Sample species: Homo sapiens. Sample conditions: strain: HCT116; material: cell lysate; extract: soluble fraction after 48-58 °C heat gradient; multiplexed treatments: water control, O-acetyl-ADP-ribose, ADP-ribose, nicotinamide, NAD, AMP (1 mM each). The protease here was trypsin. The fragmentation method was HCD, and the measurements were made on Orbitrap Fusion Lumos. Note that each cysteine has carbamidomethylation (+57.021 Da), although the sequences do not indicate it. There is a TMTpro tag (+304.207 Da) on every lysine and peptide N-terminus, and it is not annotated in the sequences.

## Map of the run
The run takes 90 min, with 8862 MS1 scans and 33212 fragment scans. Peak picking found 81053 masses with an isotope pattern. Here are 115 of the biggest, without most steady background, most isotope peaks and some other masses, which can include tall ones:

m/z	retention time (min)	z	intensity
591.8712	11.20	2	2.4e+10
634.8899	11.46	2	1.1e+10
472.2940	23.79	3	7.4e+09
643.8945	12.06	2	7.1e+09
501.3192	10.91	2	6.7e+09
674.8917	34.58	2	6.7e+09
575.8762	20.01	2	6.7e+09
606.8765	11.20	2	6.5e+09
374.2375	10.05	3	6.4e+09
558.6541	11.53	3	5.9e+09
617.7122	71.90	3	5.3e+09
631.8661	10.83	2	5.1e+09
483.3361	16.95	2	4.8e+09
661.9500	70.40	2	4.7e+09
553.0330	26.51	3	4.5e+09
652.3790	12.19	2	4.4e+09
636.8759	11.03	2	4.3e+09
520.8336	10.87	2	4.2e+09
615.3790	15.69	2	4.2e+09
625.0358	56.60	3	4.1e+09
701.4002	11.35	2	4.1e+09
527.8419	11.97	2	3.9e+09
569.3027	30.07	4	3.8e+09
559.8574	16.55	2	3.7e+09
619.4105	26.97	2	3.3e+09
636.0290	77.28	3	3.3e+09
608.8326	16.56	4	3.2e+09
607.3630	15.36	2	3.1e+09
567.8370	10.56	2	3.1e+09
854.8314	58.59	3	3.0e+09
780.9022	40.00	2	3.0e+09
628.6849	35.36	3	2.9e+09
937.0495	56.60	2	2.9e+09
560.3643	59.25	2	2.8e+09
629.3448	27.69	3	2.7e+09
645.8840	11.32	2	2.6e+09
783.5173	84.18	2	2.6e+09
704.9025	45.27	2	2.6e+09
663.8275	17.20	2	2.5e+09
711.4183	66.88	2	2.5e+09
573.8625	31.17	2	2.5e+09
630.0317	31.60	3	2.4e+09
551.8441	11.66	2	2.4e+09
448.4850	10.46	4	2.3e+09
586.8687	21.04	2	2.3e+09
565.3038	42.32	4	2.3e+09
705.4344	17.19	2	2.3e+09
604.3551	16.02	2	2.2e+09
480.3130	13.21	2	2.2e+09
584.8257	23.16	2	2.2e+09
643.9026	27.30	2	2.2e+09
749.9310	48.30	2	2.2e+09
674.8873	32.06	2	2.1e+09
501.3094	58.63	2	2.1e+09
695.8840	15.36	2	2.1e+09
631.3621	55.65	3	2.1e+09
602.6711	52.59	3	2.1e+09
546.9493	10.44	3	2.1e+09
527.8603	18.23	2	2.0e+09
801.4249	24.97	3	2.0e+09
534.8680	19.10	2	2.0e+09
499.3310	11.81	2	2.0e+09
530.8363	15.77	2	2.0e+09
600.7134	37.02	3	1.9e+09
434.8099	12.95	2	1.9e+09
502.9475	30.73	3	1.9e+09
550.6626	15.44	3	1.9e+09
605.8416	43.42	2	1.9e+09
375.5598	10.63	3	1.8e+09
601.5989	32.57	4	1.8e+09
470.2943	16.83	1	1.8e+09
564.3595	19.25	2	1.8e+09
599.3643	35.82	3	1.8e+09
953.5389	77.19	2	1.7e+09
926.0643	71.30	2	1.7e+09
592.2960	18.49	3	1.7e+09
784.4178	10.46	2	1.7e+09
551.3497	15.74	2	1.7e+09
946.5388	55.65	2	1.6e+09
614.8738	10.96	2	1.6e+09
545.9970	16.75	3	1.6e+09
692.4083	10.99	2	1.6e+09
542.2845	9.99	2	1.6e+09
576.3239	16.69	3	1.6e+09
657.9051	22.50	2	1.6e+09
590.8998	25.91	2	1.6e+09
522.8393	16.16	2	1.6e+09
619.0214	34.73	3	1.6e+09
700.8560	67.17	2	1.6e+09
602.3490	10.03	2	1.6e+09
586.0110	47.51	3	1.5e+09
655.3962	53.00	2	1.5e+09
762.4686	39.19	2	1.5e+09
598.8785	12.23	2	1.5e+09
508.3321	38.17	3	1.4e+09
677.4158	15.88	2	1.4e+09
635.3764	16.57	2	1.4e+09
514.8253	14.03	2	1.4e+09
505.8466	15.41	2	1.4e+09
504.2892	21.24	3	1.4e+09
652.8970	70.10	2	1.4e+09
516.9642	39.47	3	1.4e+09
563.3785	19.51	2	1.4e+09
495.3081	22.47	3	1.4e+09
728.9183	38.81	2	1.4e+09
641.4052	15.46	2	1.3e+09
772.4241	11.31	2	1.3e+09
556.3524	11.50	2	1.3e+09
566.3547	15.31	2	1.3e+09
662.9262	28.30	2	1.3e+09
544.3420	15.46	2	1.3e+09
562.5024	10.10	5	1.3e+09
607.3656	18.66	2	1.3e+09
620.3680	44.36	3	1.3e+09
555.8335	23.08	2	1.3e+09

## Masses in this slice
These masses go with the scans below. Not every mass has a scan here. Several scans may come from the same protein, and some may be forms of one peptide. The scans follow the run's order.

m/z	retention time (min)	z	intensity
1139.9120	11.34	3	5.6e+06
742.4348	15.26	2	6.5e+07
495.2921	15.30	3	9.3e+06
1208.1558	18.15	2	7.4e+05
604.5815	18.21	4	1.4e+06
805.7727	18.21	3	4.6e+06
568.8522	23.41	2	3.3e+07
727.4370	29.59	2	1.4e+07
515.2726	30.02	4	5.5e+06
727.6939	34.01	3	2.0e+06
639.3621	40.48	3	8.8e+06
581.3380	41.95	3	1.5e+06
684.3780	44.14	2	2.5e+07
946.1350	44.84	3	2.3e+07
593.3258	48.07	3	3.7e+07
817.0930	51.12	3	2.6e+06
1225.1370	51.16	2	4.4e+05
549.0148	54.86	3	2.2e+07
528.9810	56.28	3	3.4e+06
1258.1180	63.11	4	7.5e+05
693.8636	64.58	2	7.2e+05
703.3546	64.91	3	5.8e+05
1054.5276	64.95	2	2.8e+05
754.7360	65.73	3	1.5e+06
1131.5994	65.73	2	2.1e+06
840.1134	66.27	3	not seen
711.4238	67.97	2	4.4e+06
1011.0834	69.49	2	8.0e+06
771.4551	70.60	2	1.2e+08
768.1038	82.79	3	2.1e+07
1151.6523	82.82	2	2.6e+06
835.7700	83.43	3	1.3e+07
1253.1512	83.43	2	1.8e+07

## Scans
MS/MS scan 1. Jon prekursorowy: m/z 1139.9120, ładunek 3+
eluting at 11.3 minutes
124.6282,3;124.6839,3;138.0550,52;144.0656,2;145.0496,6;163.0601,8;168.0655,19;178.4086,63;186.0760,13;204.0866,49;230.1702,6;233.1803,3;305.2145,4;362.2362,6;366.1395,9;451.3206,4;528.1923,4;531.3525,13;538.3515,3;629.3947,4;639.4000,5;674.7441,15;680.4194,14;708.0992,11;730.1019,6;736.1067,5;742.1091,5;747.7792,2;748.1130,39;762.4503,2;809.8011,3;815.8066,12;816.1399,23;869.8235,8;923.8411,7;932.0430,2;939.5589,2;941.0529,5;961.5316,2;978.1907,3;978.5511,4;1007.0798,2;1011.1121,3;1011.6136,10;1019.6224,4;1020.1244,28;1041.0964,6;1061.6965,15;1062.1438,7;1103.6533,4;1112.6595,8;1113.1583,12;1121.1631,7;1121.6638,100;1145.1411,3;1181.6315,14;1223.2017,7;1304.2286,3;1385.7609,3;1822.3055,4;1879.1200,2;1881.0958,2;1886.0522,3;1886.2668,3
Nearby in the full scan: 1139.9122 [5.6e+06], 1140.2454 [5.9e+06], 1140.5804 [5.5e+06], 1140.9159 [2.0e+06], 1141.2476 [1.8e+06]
Hits:
- GPGIKPN[+1378.4757]QTSK - 90%
Protein: N-acetylglucosamine-6-sulfatase (GNS, P15586)
Assignments:
ion	m/z
Y1²⁺	1121.6638
ox HexNAc fragment	138.0550
ox HexNAc	204.0866
Y1³⁺	748.1130
Y0²⁺	1020.1244
Y2³⁺ M+1	816.1399
ox HexNAc-2H2O	168.0655
b5	1061.6965
Y0³⁺	680.4194
ox HexNAc-H2O	186.0760
b5²⁺	531.3525
Y2³⁺	815.8066
ox HexHexNAc	366.1395
Y3³⁺	869.8235
Y4³⁺	923.8411
Y2²⁺	1223.2017
b1	362.2362
y3	639.4000
y6	978.5511
y1	451.3206
ox Hex2HexNAc	528.1923
whole tag	305.2145
b4	629.3947
y2	538.3515
Y3²⁺	1304.2286
ox HexNAc fragment	144.0656
y6-NH3	961.5316

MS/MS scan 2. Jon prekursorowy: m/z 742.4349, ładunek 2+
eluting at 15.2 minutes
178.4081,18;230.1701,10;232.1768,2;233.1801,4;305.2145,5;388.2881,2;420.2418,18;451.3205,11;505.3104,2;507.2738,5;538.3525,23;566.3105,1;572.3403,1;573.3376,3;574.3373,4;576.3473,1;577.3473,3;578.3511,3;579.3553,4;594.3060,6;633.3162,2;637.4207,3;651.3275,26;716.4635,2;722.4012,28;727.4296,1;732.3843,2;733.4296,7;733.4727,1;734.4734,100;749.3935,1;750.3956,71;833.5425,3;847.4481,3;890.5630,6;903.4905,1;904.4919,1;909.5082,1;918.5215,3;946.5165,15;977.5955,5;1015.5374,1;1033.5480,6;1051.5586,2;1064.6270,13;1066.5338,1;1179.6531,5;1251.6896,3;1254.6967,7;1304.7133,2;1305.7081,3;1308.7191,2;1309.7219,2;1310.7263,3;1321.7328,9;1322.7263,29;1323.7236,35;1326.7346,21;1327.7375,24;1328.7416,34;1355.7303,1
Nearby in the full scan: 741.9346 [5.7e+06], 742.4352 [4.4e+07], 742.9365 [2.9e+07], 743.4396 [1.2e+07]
Hits:
- DSSGVPVSK - 99%
Protein: NOP protein chaperone 1 (NOPCHAP1, Q8N5I9)
Assignments:
ion	m/z
y4	734.4734
b5	750.3956
a5	722.4012
b4	651.3275
y2	538.3525
b1	420.2418
b7	946.5165
y8	1064.6270
y1	451.3205
precursor-H2O²⁺	733.4296
y6	890.5630
b8	1033.5480
b3	594.3060
whole tag	305.2145
b2	507.2738
y7	977.5955
y5	833.5425
y3	637.4207
b6	847.4481
a7	918.5215
b5-H2O	732.3843
b4-H2O	633.3162
y4-H2O	716.4635
a3	566.3105
b8-H2O	1015.5374

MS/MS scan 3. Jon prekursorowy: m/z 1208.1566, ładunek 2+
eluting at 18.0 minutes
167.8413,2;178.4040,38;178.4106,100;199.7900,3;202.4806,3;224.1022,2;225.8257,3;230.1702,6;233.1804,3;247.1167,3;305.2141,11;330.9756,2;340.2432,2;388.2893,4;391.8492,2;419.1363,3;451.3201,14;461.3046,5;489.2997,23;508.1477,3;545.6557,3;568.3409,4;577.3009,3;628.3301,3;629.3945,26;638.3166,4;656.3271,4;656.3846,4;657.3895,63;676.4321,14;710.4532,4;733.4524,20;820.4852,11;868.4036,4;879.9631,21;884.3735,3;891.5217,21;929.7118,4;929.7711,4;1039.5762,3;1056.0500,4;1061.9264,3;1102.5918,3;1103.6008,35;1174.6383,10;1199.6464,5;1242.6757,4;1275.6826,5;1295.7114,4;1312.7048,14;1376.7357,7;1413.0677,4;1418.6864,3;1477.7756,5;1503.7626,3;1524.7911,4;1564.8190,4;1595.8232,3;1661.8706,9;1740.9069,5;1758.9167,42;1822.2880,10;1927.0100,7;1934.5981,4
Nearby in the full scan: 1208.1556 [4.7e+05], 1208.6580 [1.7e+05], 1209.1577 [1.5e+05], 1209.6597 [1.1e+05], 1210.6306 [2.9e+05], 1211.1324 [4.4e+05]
Hits:
- PSPAPPSTTTAPDASGPQK - 99%
Protein: Peroxisomal biogenesis factor 19 (PEX19, P40855)
Assignments:
ion	m/z
b4	657.3895
y15	1758.9167
y8	1103.6008
a4	629.3945
b2	489.2997
y6	891.5217
y15²⁺	879.9631
y4	733.4524
y1	451.3201
b11	1312.7048
y3	676.4321
y5	820.4852
whole tag	305.2141
y9	1174.6383
y14	1661.8706
y11	1376.7357
y17	1927.0100
y15-H2O	1740.9069
a2	461.3046
precursor-NH3²⁺	1199.6464
y10	1275.6826
y12	1477.7756
b13	1524.7911
y13	1564.8190
b3-H2O	568.3409
b14	1595.8232
b8	1039.5762

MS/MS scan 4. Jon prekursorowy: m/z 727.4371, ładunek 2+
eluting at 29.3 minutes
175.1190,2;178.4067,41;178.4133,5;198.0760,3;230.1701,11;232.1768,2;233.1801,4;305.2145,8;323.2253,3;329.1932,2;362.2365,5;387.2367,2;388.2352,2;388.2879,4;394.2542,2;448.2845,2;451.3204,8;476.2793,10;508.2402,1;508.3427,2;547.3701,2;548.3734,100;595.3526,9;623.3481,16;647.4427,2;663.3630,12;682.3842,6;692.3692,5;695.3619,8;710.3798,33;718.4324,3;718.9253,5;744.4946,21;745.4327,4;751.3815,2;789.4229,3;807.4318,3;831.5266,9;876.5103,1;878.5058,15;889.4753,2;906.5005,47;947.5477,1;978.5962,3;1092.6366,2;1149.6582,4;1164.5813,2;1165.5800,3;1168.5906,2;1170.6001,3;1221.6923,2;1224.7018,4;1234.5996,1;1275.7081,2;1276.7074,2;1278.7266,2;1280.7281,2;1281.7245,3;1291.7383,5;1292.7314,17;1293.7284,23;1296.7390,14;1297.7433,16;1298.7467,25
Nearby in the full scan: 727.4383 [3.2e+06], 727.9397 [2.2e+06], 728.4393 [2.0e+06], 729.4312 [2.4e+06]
Hits:
- GNFSPVPK - 99%
Protein: Rab GTPase-activating protein 1-like (RABGAP1L, Q5R372)
Assignments:
ion	m/z
y2	548.3734
b6	906.5005
b4	710.3798
y4	744.4946
b3	623.3481
a6	878.5058
b2	476.2793
y5	831.5266
a3	595.3526
y1	451.3204
whole tag	305.2145
a4	682.3842
b1	362.2365
b4-H2O	692.3692
precursor-NH3²⁺	718.9253
y6	978.5962
b5	807.4318
precursor-H2O²⁺	718.4324
b5-H2O	789.4229
y7	1092.6366
y3	647.4427
a2	448.2845
b6-NH3	889.4753

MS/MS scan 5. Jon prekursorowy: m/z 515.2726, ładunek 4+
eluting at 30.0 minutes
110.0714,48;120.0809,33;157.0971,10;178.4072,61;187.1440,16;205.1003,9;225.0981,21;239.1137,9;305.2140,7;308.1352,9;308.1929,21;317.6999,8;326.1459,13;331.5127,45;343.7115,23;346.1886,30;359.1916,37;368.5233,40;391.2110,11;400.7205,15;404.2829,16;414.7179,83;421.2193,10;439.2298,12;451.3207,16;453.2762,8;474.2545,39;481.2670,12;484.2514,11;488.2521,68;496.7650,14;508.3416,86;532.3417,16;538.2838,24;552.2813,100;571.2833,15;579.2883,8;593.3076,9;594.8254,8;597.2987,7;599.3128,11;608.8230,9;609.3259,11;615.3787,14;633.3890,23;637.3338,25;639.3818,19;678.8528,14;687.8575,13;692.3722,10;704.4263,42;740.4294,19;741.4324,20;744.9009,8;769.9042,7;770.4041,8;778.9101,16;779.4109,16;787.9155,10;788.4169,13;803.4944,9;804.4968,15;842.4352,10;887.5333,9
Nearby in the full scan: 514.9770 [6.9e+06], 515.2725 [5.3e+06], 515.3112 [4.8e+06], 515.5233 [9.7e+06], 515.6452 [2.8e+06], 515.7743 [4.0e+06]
Hits:
- DRDHFQLGTLSHTLN - 99%
Protein: AP-3 complex subunit beta-1 (AP3B1, O00203)
Assignments:
ion	m/z
b6²⁺	552.2813
b4²⁺	414.7179
b5²⁺	488.2521
Imm-H	110.0714
b6³⁺	368.5233
internal GTLS	359.1916
Imm-F	120.0809
b3²⁺	346.1886
b8²⁺	637.3338
b11-H2O²⁺ M+1	779.4109
b11-H2O²⁺	778.9101
y5	571.2833
b9-H2O²⁺	678.8528
b9²⁺	687.8575
internal SHT	326.1459
b11²⁺ M+1	788.4169
internal TLSH	439.2298
y4	484.2514
b7²⁺ M+1	609.3259
b11²⁺	787.9155
y8	842.4352
b7²⁺	608.8230
internal SHT-H2O	308.1352
whole tag	305.2140

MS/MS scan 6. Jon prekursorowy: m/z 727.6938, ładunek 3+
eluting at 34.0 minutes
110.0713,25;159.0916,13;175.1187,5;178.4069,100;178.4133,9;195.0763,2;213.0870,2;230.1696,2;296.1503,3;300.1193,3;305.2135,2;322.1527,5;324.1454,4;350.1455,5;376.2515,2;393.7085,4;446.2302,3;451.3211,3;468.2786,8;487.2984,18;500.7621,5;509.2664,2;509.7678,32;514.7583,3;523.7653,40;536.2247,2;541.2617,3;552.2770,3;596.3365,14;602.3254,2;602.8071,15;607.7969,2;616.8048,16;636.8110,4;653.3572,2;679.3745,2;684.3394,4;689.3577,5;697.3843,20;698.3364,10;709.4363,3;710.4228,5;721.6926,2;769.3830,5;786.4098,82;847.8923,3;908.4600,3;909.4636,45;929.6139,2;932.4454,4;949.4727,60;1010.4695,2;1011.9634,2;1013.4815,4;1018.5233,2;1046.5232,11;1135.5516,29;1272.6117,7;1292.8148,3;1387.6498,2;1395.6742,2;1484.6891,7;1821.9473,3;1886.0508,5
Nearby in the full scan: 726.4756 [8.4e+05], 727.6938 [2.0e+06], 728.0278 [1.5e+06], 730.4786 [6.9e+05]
Hits:
- YQTPDHWYPSDLQAR - 99%
Protein: Glutathione S-transferase theta-2B (GSTT2B, P0CG30) (or a close relative)
Assignments:
ion	m/z
y7	786.4098
y8	949.4727
b5	909.4636
b6²⁺	523.7653
y9	1135.5516
Imm-H	110.0713
b3	697.3843
y4	487.2984
b7²⁺	616.8048
b2	596.3365
Imm-W	159.0916
b6	1046.5232
b8²⁺	698.3364
b1	468.2786
y10	1272.6117
y12	1484.6891
y1	175.1187
y7-NH3	769.3830
internal PDH	350.1455
y6	689.3577
y7²⁺	393.7085
y8-NH3	932.4454
internal HW	324.1454
y10²⁺	636.8110
internal PSD	300.1193
b11²⁺	847.8923
internal PSDLQ	541.2617
b6-H2O²⁺	514.7583
internal HW-CO	296.1503
b8	1395.6742
precursor-H2O³⁺	721.6926
whole tag	305.2135
a6	1018.5233
internal PDHW	536.2247
b3-H2O	679.3745
y5	602.3254
b7-H2O²⁺	607.7969
internal PD	213.0870
y11	1387.6498

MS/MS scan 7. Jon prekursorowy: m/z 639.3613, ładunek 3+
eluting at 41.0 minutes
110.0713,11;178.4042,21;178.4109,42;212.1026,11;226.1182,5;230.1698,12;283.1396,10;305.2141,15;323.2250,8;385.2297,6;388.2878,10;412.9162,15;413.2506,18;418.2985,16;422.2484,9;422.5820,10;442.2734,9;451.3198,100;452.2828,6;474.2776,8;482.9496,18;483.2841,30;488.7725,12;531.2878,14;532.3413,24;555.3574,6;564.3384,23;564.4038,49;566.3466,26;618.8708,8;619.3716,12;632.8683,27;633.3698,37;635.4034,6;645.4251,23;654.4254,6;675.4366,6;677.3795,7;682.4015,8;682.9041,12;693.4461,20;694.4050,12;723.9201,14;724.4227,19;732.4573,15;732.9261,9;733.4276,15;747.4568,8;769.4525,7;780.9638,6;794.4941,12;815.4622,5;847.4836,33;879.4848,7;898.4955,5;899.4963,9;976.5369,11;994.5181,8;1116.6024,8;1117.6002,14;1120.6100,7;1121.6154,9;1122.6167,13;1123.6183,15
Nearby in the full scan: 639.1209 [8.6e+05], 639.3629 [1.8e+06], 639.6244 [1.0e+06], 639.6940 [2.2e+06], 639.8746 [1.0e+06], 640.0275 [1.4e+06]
Hits:
- INLSDM[+15.9949]QTEIK - 99%
Protein: Vesicle-trafficking protein SEC22a (SEC22A, Q96IW7)
Assignments:
ion	m/z
y1	451.3198
y2	564.4038
b5	847.4836
b2	532.3413
b3	645.4251
y3	693.4461
b1	418.2985
b4	732.4573
whole tag	305.2141
y4	794.4941
y7-CH4SO M+1	1121.6154
b6	994.5181
y7-CH4SO	1120.6100
y3-H2O	675.4366

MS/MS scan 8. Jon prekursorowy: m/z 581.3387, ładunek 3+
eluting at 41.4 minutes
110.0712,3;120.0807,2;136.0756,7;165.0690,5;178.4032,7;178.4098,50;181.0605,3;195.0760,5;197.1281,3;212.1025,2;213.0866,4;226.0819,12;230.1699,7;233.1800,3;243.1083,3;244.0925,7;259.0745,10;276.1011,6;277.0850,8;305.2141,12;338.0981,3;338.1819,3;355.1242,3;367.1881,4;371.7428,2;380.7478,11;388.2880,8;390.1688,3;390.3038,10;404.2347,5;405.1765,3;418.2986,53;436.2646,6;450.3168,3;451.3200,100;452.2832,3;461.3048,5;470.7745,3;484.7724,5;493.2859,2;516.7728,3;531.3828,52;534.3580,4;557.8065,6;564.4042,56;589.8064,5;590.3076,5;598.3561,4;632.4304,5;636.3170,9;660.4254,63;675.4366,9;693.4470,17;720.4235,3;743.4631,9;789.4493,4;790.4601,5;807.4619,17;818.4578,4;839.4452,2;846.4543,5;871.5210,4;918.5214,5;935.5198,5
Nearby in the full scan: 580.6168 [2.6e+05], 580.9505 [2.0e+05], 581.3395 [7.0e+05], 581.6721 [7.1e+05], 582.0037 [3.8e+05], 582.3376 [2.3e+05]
Hits:
- ILEM[+15.9949]QNELK - 99%
Protein: Protein bicaudal D homolog 1 (BICD1, Q96G01)
Assignments:
ion	m/z
y1	451.3200
b3	660.4254
y2	564.4042
b1	418.2986
b2	531.3828
y3	693.4470
b4	807.4619
internal NE-H2O	226.0819
whole tag	305.2141
a1	390.3038
internal EM[+15.9949]-H2O	259.0745
y3-H2O	675.4366
b4-CH4SO	743.4631
internal EM[+15.9949]	277.0850
internal NE	244.0925
internal M[+15.9949]Q	276.1011
b5	935.5198
a3	632.4304
y4-NH3	790.4601
y5-NH3	918.5214
b4-H2O	789.4493
b5-CH4SO	871.5210
internal LEM[+15.9949]	390.1688
internal QN	243.1083

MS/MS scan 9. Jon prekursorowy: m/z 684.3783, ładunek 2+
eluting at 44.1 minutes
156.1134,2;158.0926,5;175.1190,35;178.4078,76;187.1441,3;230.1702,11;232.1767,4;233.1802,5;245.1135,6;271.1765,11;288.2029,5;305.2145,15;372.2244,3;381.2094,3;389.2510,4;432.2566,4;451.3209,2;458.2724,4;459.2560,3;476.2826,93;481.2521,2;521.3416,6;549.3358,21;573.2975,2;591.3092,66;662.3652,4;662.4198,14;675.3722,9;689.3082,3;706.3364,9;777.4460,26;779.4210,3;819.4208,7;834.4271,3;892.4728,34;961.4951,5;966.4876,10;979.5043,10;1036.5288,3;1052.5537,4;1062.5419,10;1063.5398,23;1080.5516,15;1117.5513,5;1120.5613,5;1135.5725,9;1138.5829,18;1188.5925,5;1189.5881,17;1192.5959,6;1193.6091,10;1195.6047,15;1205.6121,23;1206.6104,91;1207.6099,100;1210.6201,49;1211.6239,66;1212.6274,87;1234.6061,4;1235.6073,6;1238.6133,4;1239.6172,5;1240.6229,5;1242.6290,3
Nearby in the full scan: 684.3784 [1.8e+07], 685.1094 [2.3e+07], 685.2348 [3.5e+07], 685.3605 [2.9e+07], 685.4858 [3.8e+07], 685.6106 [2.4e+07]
Hits:
- PFLDDSTLR - 99%
Protein: U4/U6 small nuclear ribonucleoprotein Prp3 (PRPF3, O43395)
Assignments:
ion	m/z
y4	476.2826
y5	591.3092
y1	175.1190
b5	892.4728
b4	777.4460
b2	549.3358
b7	1080.5516
whole tag	305.2145
b3	662.4198
y2-NH3	271.1765
b7-H2O	1062.5419
y8	966.4876
b6	979.5043
y6	706.3364
precursor-H2O²⁺	675.3722
y7	819.4208
a2	521.3416
y1-NH3	158.0926
y2	288.2029
b6-H2O	961.4951
y3	389.2510
y4-H2O	458.2724
a7	1052.5537
y3-NH3	372.2244
y4-NH3	459.2560
y6-NH3	689.3082
y5-H2O	573.2975

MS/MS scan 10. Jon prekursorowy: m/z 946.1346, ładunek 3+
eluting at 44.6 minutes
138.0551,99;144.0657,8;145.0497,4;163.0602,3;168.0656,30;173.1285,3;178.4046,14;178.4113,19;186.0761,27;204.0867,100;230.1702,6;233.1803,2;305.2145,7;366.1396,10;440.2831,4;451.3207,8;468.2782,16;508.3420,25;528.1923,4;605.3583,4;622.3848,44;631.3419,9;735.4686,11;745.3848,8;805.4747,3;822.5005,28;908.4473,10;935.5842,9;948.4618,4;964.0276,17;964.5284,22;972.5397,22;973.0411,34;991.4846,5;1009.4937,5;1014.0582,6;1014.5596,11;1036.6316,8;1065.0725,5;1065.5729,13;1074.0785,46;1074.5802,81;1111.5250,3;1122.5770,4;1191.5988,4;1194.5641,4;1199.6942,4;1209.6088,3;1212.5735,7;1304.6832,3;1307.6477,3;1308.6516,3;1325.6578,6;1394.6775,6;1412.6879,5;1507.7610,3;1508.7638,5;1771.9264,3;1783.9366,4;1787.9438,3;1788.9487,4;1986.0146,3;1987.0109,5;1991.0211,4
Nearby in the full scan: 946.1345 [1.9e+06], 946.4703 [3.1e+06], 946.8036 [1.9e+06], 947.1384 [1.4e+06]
Hits:
- YYN[+892.3172]YTLSINGK - 90%
Protein: N-acetylglucosamine-6-sulfatase (GNS, P15586)
Assignments:
ion	m/z
ox HexNAc	204.0867
ox HexNAc fragment	138.0551
Y1²⁺ M+1	1074.5802
Y1²⁺	1074.0785
y3	622.3848
Y0²⁺ M+1	973.0411
ox HexNAc-2H2O	168.0656
y5	822.5005
ox HexNAc-H2O	186.0761
y2	508.3420
Y0²⁺	972.5397
b1	468.2782
y4	735.4686
ox HexHexNAc	366.1396
b4	908.4473
y6	935.5842
b2	631.3419
b3	745.3848
y7	1036.6316
y1	451.3207
ox HexNAc fragment	144.0657
whole tag	305.2145
b5-H2O	991.4846
b5	1009.4937
b6	1122.5770
y3-NH3	605.3583
a1	440.2831
y8	1199.6942
b7-H2O	1191.5988
ox Hex2HexNAc	528.1923
b7	1209.6088
b8-H2O	1304.6832
y5-NH3	805.4747

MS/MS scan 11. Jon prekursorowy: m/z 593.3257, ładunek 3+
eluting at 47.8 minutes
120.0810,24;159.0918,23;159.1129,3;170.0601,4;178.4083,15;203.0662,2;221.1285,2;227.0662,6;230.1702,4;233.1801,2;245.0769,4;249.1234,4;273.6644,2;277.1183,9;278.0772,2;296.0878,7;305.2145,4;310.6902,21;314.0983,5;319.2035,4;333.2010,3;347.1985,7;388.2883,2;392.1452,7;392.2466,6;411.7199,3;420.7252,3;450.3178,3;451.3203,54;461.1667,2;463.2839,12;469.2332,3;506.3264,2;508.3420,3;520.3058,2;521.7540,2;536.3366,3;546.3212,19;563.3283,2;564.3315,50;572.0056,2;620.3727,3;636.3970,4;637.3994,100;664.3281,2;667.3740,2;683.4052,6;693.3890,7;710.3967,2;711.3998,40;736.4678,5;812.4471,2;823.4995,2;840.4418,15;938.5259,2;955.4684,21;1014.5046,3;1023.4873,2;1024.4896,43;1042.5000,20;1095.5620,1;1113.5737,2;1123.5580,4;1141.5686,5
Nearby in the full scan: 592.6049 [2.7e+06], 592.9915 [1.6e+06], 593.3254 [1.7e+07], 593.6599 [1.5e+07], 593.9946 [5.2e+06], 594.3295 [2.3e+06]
Hits:
- SATFEDSVWK - 99%
Protein: ATP-dependent RNA helicase DDX19A (DDX19A, Q9NUU7) (or a close relative)
Assignments:
ion	m/z
y2	637.3994
y1	451.3203
b3	564.3315
b7-H2O	1024.4896
b4	711.3998
Imm-F	120.0810
Imm-W	159.0918
y2-NH3²⁺	310.6902
b6	955.4684
b7	1042.5000
b3-H2O	546.3212
b5	840.4418
b2	463.2839
internal FE	277.1183
b4-H2O	693.3890
internal FED	392.1452
a4	683.4052
internal ED-H2O	227.0662
b1	392.2466
y3	736.4678
b8	1141.5686
whole tag	305.2145
b8-H2O	1123.5580
internal ED	245.0769
y2²⁺	319.2035
internal TF	249.1234
a7	1014.5046
y2-NH3	620.3727
a3	536.3366
internal DS	203.0662
y5	938.5259
a8	1113.5737
a5	812.4471
y4	823.4995
internal TF-CO	221.1285

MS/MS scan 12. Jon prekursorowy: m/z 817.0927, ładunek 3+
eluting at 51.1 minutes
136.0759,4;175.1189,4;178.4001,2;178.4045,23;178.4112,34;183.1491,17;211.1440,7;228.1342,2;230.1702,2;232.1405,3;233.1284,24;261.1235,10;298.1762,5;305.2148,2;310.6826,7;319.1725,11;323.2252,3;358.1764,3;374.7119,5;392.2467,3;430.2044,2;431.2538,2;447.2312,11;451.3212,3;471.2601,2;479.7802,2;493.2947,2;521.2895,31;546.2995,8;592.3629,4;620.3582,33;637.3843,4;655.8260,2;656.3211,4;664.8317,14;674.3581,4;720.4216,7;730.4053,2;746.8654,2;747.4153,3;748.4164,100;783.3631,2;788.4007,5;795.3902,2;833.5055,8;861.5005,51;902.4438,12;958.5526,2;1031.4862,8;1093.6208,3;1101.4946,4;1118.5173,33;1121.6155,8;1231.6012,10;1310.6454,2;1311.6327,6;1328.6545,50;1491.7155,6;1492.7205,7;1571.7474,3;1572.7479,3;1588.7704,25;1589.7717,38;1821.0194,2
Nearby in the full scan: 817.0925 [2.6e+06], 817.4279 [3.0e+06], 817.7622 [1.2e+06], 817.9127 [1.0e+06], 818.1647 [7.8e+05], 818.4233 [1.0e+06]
Hits:
- SEVQIPYPLSENNQVQSGR - 99%
Protein: Squalene monooxygenase (SQLE, Q14534)
Assignments:
ion	m/z
b4	748.4164
b5	861.5005
y12	1328.6545
y14 M+1	1589.7717
b3	620.3582
y10	1118.5173
b2	521.2895
y14	1588.7704
internal PY-CO	233.1284
internal IP-CO	183.1491
y12²⁺	664.8317
y8	902.4438
y4	447.2312
y3	319.1725
internal PY	261.1235
y11	1231.6012
y5	546.2995
a5	833.5055
y9	1031.4862
b7	1121.6155
internal IP	211.1440
a4	720.4216
y13 M+1	1492.7205
y12-NH3	1311.6327
y13	1491.7155
y7	788.4007
internal PLS	298.1762
y12-NH3²⁺	656.3211
a3	592.3629
y6	674.3581
Imm-Y	136.0759
y10-NH3	1101.4946
y1	175.1189
b1	392.2467
y14-NH3 M+1	1572.7479
internal PYP	358.1764
y2	232.1405
a7	1093.6208
y14-NH3	1571.7474
y12-H2O	1310.6454
whole tag	305.2148
y4-NH3	430.2044
internal VQ	228.1342
b4-H2O	730.4053
b6	958.5526
internal IPYP	471.2601
a2	493.2947
y12-H2O²⁺	655.8260

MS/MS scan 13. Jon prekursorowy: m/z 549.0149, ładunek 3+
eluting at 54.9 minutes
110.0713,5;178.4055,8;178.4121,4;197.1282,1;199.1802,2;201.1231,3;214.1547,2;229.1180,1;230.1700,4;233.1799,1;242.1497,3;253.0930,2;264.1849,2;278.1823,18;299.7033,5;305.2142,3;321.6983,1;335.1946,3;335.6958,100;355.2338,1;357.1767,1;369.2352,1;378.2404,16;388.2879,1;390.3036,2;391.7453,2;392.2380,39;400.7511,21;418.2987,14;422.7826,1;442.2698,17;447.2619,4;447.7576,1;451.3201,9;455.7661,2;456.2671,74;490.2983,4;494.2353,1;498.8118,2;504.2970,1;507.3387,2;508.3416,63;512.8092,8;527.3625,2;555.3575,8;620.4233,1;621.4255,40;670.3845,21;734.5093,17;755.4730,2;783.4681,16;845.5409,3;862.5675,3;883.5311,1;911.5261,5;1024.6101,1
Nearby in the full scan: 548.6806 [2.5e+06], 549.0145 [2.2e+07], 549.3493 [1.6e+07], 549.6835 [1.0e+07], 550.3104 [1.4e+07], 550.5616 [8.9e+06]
Hits:
- LHDLQLLGK - 99%
Protein: Apolipoprotein B-100 (APOB, P04114)
Assignments:
ion	m/z
b3²⁺	335.6958
b5²⁺	456.2671
y2	508.3416
y3	621.4255
b4²⁺	392.2380
b3	670.3845
b2²⁺	278.1823
y4	734.5093
b4	783.4681
b1	418.2987
y1	451.3201
b6²⁺	512.8092
b2	555.3575
b5	911.5261
Imm-H	110.0713
b5-H2O²⁺	447.2619
y5	862.5675
whole tag	305.2142
internal LQ	242.1497
y5-NH3	845.5409
internal DL-CO	201.1231
a1	390.3036
internal LQ-CO	214.1547
a4	755.4730
a2	527.3625
internal HD	253.0930
b6-NH3²⁺	504.2970
internal DLQ	357.1767
internal DL	229.1180
b6	1024.6101
b5-NH3²⁺	447.7576
internal LQL	355.2338
internal HDLQ	494.2353
a5	883.5311

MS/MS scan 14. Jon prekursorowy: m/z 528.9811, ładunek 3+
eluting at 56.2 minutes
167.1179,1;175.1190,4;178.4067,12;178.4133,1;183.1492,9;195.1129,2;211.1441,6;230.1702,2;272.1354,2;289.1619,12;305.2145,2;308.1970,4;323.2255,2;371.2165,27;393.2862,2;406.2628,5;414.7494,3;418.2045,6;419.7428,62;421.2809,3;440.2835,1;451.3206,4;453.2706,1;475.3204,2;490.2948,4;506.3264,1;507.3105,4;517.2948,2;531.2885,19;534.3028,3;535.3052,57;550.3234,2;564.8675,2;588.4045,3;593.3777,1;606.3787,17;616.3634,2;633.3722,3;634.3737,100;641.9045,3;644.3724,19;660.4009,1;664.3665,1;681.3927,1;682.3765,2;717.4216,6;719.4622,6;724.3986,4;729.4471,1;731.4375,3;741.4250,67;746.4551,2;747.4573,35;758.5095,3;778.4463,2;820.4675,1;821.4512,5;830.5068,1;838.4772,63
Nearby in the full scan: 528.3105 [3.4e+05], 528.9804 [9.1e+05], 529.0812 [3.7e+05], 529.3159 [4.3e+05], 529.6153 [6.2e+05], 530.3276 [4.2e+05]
Hits:
- TEVIPPLIENR - 99%
Protein: Apolipoprotein B-100 (APOB, P04114)
Assignments:
ion	m/z
b3	634.3737
y6	741.4250
y7	838.4772
y7²⁺	419.7428
b2	535.3052
b4	747.4573
y6²⁺	371.2165
y4	531.2885
y5	644.3724
a3	606.3787
y2	289.1619
internal IP-CO	183.1492
internal IP	211.1441
a4	719.4622
y3	418.2045
b1	406.2628
y7-NH3	821.4512
y1	175.1190
a2	507.3105
internal IPP	308.1970
y6-NH3	724.3986
internal IPPL	421.2809
whole tag	305.2145
y2-NH3	272.1354
internal PPLIE	550.3234
b2-H2O	517.2948
b3-H2O	616.3634
internal PP	195.1129
y7-H2O	820.4675
internal PLIE	453.2706
internal PPLIEN	664.3665
b4-H2O	729.4471
internal PP-CO	167.1179

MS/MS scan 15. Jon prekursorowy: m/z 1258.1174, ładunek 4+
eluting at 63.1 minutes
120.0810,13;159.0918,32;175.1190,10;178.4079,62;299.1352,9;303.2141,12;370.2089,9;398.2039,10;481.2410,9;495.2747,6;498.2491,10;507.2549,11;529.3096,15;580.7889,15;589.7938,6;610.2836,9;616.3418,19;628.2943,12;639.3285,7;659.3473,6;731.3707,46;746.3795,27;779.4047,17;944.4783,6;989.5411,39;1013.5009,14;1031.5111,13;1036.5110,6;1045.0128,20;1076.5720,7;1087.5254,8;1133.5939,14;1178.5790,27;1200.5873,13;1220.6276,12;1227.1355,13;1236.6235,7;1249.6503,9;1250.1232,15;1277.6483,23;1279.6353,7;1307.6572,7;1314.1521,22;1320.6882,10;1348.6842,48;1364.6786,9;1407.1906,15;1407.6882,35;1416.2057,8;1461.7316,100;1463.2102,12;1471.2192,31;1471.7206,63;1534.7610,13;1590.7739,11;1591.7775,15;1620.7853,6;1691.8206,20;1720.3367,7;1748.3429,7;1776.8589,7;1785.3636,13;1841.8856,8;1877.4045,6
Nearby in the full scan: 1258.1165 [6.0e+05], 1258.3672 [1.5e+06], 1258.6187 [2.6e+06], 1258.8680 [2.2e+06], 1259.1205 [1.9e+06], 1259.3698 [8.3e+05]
Hits: none found

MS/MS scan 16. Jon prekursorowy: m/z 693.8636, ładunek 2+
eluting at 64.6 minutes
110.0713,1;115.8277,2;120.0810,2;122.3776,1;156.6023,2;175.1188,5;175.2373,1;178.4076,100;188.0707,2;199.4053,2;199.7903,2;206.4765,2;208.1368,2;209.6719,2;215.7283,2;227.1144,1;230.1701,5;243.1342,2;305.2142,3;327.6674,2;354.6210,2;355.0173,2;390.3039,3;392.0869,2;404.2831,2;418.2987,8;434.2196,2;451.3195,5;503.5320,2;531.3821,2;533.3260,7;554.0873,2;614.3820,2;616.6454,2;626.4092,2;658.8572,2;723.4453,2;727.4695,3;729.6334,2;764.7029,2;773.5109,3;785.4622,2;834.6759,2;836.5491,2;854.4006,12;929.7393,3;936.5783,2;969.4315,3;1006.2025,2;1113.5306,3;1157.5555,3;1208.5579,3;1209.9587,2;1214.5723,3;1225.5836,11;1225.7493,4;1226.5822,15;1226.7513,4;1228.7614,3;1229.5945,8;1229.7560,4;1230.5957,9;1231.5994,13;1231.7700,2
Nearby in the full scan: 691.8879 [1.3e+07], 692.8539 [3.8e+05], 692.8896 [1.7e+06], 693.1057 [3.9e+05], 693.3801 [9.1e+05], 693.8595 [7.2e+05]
Hits:
- LDIFCCVR - 90%
Protein: NPC intracellular cholesterol transporter 1 (NPC1, O15118)
Assignments:
ion	m/z
y6	854.4006
b1	418.2987
b2	533.3260
y1	175.1188
whole tag	305.2142
b6	1113.5306
y7	969.4315
a1	390.3039
Imm-F	120.0810
y3	434.2196

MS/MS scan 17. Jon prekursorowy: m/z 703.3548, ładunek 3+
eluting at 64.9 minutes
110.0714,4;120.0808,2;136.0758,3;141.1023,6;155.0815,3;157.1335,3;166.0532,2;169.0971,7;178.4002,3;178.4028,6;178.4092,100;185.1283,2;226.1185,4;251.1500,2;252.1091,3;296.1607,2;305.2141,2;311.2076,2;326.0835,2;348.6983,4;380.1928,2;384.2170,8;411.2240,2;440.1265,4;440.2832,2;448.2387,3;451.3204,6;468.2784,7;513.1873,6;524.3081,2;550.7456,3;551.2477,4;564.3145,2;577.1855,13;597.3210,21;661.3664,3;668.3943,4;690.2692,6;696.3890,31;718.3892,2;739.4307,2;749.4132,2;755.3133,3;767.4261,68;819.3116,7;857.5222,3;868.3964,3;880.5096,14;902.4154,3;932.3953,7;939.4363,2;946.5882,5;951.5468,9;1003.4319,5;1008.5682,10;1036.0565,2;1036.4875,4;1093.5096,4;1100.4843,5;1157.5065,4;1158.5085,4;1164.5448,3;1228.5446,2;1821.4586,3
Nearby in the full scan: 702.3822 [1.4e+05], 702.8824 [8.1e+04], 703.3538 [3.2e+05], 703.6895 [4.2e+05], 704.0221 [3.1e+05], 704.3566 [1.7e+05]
Hits:
- YEVALAGPALELHNCM[+15.9949] - 99%
Protein: BRISC and BRCA1-A complex member 1 (BABAM1, Q9NWV8)
Assignments:
ion	m/z
b4	767.4261
b3	696.3890
b2	597.3210
b5	880.5096
y4	577.1855
b7	1008.5682
b6	951.5468
y7	932.3953
internal PA	169.0971
y6	819.3116
b1	468.2784
internal PA-CO	141.1023
y5	690.2692
y4-CH4SO	513.1873
y9	1100.4843
y8	1003.4319
internal AGP	226.1185
y9-CH4SO	1036.4875
y10 M+1	1158.5085
Imm-H	110.0714
y10	1157.5065
y3	440.1265
y9²⁺ M+1	551.2477
a3	668.3943
y10-CH4SO	1093.5096
internal GP	155.0815
Imm-Y	136.0758
y6-CH4SO	755.3133
internal PALELH	661.3664
y9²⁺	550.7456
y7-CH4SO	868.3964
internal HN	252.1091
internal AL-CO	157.1335
y11-CH4SO	1164.5448
y11	1228.5446
internal AL	185.1283
y2	326.0835
y8-CH4SO	939.4363
internal LH	251.1500
y1	166.0532
internal ELH	380.1928
whole tag	305.2141
a1	440.2832
internal PALEL	524.3081
b4-H2O	749.4132
a4	739.4307
internal PALE	411.2240

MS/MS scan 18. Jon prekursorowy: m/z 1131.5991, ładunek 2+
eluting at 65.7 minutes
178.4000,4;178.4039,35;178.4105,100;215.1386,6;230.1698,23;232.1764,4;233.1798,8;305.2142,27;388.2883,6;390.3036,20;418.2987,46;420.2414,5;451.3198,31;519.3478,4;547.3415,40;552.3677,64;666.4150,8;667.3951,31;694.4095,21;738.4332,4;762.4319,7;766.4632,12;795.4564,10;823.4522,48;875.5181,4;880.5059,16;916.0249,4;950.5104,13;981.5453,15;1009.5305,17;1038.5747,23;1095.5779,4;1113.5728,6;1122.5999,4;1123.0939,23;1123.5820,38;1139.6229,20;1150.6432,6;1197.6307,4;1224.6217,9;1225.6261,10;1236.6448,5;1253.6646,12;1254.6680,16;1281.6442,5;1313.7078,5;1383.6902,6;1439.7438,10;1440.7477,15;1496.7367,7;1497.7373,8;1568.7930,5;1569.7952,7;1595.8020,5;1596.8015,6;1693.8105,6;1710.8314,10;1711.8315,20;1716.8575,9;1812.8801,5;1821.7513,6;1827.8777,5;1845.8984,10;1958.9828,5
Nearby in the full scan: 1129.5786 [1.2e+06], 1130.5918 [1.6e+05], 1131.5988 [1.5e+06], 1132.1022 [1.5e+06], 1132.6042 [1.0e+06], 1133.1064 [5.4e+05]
Hits:
- IEFEWNTGTNVDTK - 99%
Protein: Apolipoprotein B-100 (APOB, P04114)
Assignments:
ion	m/z
y2	552.3677
b4	823.4522
b1	418.2987
b2	547.3415
b6	1123.5820
y1	451.3198
y3	667.3951
whole tag	305.2142
y7	1038.5747
precursor-NH3²⁺	1123.0939
b3	694.4095
b12 M+1	1711.8315
a1	390.3036
y8	1139.6229
b5	1009.5305
y5	880.5059
y9 M+1	1254.6680
y10 M+1	1440.7477
y6	981.5453
y9	1253.6646
y4	766.4632
a4	795.4564
y10	1439.7438
b12	1710.8314
b7 M+1	1225.6261
b7	1224.6217
b10 M+1	1497.7373
a3	666.4150
b10	1496.7367
y11 M+1	1569.7952
b11 M+1	1596.8015
b12-NH3	1693.8105
y11	1568.7930
b11	1595.8020
b8	1281.6442
y13-NH3	1827.8777
y9-NH3	1236.6448
precursor-H2O²⁺	1122.5999
a2	519.3478
a6	1095.5779

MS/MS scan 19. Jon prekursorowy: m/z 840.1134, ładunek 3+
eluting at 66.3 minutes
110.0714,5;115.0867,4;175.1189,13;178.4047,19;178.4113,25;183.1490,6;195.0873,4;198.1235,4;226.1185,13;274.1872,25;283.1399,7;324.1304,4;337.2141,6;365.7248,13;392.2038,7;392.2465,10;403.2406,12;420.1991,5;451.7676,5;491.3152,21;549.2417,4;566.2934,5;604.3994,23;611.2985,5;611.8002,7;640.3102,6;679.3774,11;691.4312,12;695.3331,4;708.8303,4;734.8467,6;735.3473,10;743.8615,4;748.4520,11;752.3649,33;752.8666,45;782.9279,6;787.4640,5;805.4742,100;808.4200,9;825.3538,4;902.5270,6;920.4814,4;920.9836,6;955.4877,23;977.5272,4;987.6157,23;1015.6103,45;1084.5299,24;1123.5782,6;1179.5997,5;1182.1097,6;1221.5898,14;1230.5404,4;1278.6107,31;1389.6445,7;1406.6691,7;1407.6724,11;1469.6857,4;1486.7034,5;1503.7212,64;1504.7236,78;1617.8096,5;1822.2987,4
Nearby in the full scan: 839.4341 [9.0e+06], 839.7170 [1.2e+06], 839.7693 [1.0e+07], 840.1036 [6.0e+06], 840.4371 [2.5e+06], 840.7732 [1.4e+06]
Hits:
- SVLSGGPLPQGHEFELYEVR - 99%
Protein: Carbonic anhydrase-related protein (CA8, P35219)
Assignments:
ion	m/z
b6	805.4742
y12 M+1	1504.7236
y12	1503.7212
y12²⁺ M+1	752.8666
b8	1015.6103
y12²⁺	752.3649
y10	1278.6107
y2	274.1872
y8	1084.5299
y7	955.4877
b3	604.3994
a8	987.6157
b2	491.3152
y9	1221.5898
internal PQ	226.1185
y1	175.1189
b4	691.4312
y11 M+1	1407.6724
b5	748.4520
y5	679.3774
b1	392.2465
y6	808.4200
internal PQG	283.1399
y11	1406.6691
y9²⁺ M+1	611.8002
y11-NH3	1389.6445
b15²⁺ M+1	920.9836
b7	902.5270
y12-NH3	1486.7034
Imm-H	110.0714
y4	566.2934
y9²⁺	611.2985
internal PQGH	420.1991
b6-H2O	787.4640
internal GH	195.0873
internal GHE	324.1304
b15²⁺	920.4814
internal PQ-CO	198.1235
internal PQGHE	549.2417

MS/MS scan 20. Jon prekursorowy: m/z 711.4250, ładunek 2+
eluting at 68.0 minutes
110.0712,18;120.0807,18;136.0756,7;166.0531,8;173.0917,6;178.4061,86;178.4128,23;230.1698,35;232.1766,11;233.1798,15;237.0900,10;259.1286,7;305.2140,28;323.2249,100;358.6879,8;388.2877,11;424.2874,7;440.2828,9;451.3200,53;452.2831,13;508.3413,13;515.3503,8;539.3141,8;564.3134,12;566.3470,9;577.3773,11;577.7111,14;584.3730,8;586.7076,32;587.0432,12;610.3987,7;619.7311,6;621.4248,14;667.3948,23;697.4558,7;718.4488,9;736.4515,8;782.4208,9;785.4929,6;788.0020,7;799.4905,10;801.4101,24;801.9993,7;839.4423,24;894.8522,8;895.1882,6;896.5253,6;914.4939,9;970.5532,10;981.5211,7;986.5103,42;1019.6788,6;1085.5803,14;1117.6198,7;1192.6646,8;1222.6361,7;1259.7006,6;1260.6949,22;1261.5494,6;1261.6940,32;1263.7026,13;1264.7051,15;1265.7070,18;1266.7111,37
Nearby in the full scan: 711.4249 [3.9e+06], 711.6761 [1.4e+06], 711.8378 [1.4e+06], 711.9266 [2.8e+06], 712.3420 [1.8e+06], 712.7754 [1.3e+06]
Hits:
- FSFDLGK - 85%
Protein: Peptidyl-prolyl cis-trans isomerase FKBP4 (FKBP4, Q02790)
Assignments:
ion	m/z
y1	451.3200
whole tag	305.2140
b4	801.4101
Imm-F	120.0807
y3	621.4248
b1	452.2831
y2	508.3413
y6	970.5532
y4-H2O	718.4488
b5	914.4939
y4	736.4515
b2	539.3141
a1	424.2874

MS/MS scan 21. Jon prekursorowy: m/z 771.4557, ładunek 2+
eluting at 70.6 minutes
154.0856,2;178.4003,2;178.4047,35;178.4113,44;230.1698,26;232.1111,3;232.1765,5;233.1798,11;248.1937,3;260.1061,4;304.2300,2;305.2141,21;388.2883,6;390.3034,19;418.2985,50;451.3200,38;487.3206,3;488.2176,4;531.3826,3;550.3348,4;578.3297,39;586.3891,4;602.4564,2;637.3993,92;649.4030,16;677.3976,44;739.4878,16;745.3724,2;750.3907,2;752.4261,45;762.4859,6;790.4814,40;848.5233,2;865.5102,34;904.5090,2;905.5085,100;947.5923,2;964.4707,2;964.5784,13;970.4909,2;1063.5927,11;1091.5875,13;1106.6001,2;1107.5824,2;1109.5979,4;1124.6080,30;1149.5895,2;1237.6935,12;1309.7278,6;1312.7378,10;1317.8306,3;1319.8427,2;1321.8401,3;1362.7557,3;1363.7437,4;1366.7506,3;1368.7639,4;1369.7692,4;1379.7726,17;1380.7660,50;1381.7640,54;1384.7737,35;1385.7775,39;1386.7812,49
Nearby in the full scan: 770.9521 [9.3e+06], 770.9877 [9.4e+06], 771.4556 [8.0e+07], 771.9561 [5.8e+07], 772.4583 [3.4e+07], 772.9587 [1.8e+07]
Hits:
- LCVIDWK - 99%
Protein: Mitochondrial genome maintenance exonuclease 1 (MGME1, Q9BQP7)
Assignments:
ion	m/z
b5	905.5085
y2	637.3993
b1	418.2985
y3	752.4261
b3	677.3976
b4	790.4814
b2	578.3297
y1	451.3200
y4	865.5102
y6	1124.6080
whole tag	305.2141
a1	390.3034
a3	649.4030
b6	1091.5875
y5	964.5784
a6	1063.5927
a4	762.4859
a2	550.3348
internal CV	260.1061
internal CVID	488.2176
internal CV-CO	232.1111
y6-NH3	1107.5824
y6-H2O	1106.6001

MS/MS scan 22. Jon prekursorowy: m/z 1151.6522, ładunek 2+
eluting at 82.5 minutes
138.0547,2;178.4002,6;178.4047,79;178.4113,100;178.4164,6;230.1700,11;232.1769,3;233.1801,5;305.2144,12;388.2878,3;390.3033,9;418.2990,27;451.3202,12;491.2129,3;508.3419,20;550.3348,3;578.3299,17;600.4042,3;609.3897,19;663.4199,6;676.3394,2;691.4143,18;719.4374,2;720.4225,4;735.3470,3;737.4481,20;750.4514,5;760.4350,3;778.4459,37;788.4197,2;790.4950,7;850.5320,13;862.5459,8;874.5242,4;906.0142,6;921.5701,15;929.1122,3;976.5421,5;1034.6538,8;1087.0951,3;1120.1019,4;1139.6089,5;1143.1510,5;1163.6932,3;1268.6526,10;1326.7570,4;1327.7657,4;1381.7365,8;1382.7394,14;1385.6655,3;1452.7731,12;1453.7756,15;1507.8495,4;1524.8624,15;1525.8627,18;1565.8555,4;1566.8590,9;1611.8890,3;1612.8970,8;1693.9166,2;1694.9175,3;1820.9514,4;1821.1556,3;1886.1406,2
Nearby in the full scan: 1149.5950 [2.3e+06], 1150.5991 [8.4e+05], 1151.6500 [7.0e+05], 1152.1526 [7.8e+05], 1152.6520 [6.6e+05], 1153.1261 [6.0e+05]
Hits:
- LCLSPTYELALQTGK - 99%
Protein: ATP-dependent RNA helicase DDX19A (DDX19A, Q9NUU7) (or a close relative)
Assignments:
ion	m/z
b4	778.4459
b1	418.2990
y2	508.3419
y4	737.4481
y3	609.3897
b3	691.4143
y11 M+1	1525.8627
b2	578.3299
y11	1524.8624
y6	921.5701
b10 M+1	1453.7756
y5	850.5320
b10	1452.7731
whole tag	305.2144
y1	451.3202
b8	1268.6526
a1	390.3033
y7	1034.6538
b9	1381.7365
a3	663.4199
a4	750.4514
b6	976.5421
b7	1139.6089
y9 M+1	1327.7657
y9	1326.7570
y4-NH3	720.4225
b11	1565.8555
b12 M+1	1694.9175
b4-H2O	760.4350
internal PTYE	491.2129
a2	550.3348
y12	1611.8890
y8	1163.6932
y4-H2O	719.4374
b12	1693.9166

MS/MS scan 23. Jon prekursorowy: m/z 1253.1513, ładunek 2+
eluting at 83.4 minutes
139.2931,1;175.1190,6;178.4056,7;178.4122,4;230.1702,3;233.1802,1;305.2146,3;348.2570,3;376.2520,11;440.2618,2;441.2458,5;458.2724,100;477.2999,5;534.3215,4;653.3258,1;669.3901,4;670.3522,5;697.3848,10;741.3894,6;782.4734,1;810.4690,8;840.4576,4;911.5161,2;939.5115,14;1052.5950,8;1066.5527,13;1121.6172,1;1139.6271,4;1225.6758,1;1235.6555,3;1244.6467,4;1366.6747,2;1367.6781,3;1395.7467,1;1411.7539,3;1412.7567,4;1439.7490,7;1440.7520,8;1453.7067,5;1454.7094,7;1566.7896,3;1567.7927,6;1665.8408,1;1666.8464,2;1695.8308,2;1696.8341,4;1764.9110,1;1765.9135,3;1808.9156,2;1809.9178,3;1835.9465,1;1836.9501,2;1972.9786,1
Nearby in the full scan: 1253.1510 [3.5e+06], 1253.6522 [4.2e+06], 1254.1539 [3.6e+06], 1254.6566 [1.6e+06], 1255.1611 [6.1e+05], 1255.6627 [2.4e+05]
Hits:
- ATGYLELSNWPEVAPDPSVR - 99%
Protein: AP-3 complex subunit beta-1 (AP3B1, O00203)
Assignments:
ion	m/z
y4	458.2724
b6	939.5115
y10	1066.5527
b1	376.2520
b4	697.3848
b7	1052.5950
b5	810.4690
b10 M+1	1440.7520
b10	1439.7490
y13 M+1	1454.7094
y7	741.3894
y1	175.1190
y14 M+1	1567.7927
b2	477.2999
y4-NH3	441.2458
y6	670.3522
y13	1453.7067
b8	1139.6271
b3	534.3215
precursor-NH3²⁺	1244.6467
y15 M+1	1696.8341
a4	669.3901
a10 M+1	1412.7567
y8	840.4576
a10	1411.7539
y14	1566.7896
y16 M+1	1809.9178
a1	348.2570
y12 M+1	1367.6781
b9-H2O	1235.6555
whole tag	305.2146
y15	1695.8308
b14 M+1	1836.9501
y12	1366.6747
y4-H2O	440.2618
b12 M+1	1666.8464
y16	1808.9156
a6	911.5161
y6-NH3	653.3258
b12	1665.8408
b13	1764.9110
b8-H2O	1121.6172
b14	1835.9465
a5	782.4734

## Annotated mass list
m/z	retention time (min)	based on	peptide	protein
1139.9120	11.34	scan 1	GPGIKPN[+1378.4757]QTSK	GNS
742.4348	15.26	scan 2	DSSGVPVSK	NOPCHAP1
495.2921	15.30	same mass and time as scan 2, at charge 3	DSSGVPVSK	NOPCHAP1
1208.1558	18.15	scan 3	PSPAPPSTTTAPDASGPQK	PEX19
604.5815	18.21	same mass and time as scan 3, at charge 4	PSPAPPSTTTAPDASGPQK	PEX19
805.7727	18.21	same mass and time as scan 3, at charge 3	PSPAPPSTTTAPDASGPQK	PEX19
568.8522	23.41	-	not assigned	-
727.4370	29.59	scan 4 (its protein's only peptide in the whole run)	GNFSPVPK	RABGAP1L (rests on one peptide)
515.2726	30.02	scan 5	DRDHFQLGTLSHTLN	AP3B1
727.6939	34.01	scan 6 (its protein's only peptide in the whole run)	YQTPDHWYPSDLQAR	GSTT2B (or a close relative) (rests on one peptide)
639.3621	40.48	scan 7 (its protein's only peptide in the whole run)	INLSDM[+15.9949]QTEIK	SEC22A (rests on one peptide)
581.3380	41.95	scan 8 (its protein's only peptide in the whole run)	ILEM[+15.9949]QNELK	BICD1 (rests on one peptide)
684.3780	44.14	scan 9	PFLDDSTLR	PRPF3
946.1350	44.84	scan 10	YYN[+892.3172]YTLSINGK	GNS
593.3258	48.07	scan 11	SATFEDSVWK	DDX19A (or a close relative)
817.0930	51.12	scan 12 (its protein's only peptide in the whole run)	SEVQIPYPLSENNQVQSGR	SQLE (rests on one peptide)
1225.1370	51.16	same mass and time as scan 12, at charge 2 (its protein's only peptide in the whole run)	SEVQIPYPLSENNQVQSGR	SQLE (rests on one peptide)
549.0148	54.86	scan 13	LHDLQLLGK	APOB
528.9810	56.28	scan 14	TEVIPPLIENR	APOB
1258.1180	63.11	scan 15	not assigned	-
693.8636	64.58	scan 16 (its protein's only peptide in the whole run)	LDIFCCVR	NPC1 (rests on one peptide)
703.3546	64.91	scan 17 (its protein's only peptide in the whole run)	YEVALAGPALELHNCM[+15.9949]	BABAM1 (rests on one peptide)
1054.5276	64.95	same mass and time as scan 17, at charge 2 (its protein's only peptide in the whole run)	YEVALAGPALELHNCM[+15.9949]	BABAM1 (rests on one peptide)
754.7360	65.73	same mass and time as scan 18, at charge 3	IEFEWNTGTNVDTK	APOB
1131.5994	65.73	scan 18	IEFEWNTGTNVDTK	APOB
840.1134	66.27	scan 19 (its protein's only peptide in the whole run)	SVLSGGPLPQGHEFELYEVR	CA8 (rests on one peptide)
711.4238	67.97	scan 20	FSFDLGK	FKBP4
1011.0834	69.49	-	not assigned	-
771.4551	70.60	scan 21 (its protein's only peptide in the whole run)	LCVIDWK	MGME1 (rests on one peptide)
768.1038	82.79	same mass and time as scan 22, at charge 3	LCLSPTYELALQTGK	DDX19A (or a close relative)
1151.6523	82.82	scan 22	LCLSPTYELALQTGK	DDX19A (or a close relative)
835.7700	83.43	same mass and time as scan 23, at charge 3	ATGYLELSNWPEVAPDPSVR	AP3B1
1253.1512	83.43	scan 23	ATGYLELSNWPEVAPDPSVR	AP3B1

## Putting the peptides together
- Scans 1 and 10: 2 peptides of N-acetylglucosamine-6-sulfatase (GNS, P15586). These scans cover residues 181-191 and 356-366 of its 552 residues.
- Scans 5 and 23: 2 peptides of AP-3 complex subunit beta-1 (AP3B1, O00203). These scans cover residues 613-627 and 630-649 of its 1094 residues.
- Scans 11 and 22: 2 peptides of ATP-dependent RNA helicase DDX19A (DDX19A, Q9NUU7). These scans cover residues 165-179 and 273-282 of its 478 residues. Each could also come from a close relative.
- Scans 13, 14 and 18: 3 peptides of Apolipoprotein B-100 (APOB, P04114). These scans cover residues 789-797, 950-960 and 1174-1187 of its 4563 residues.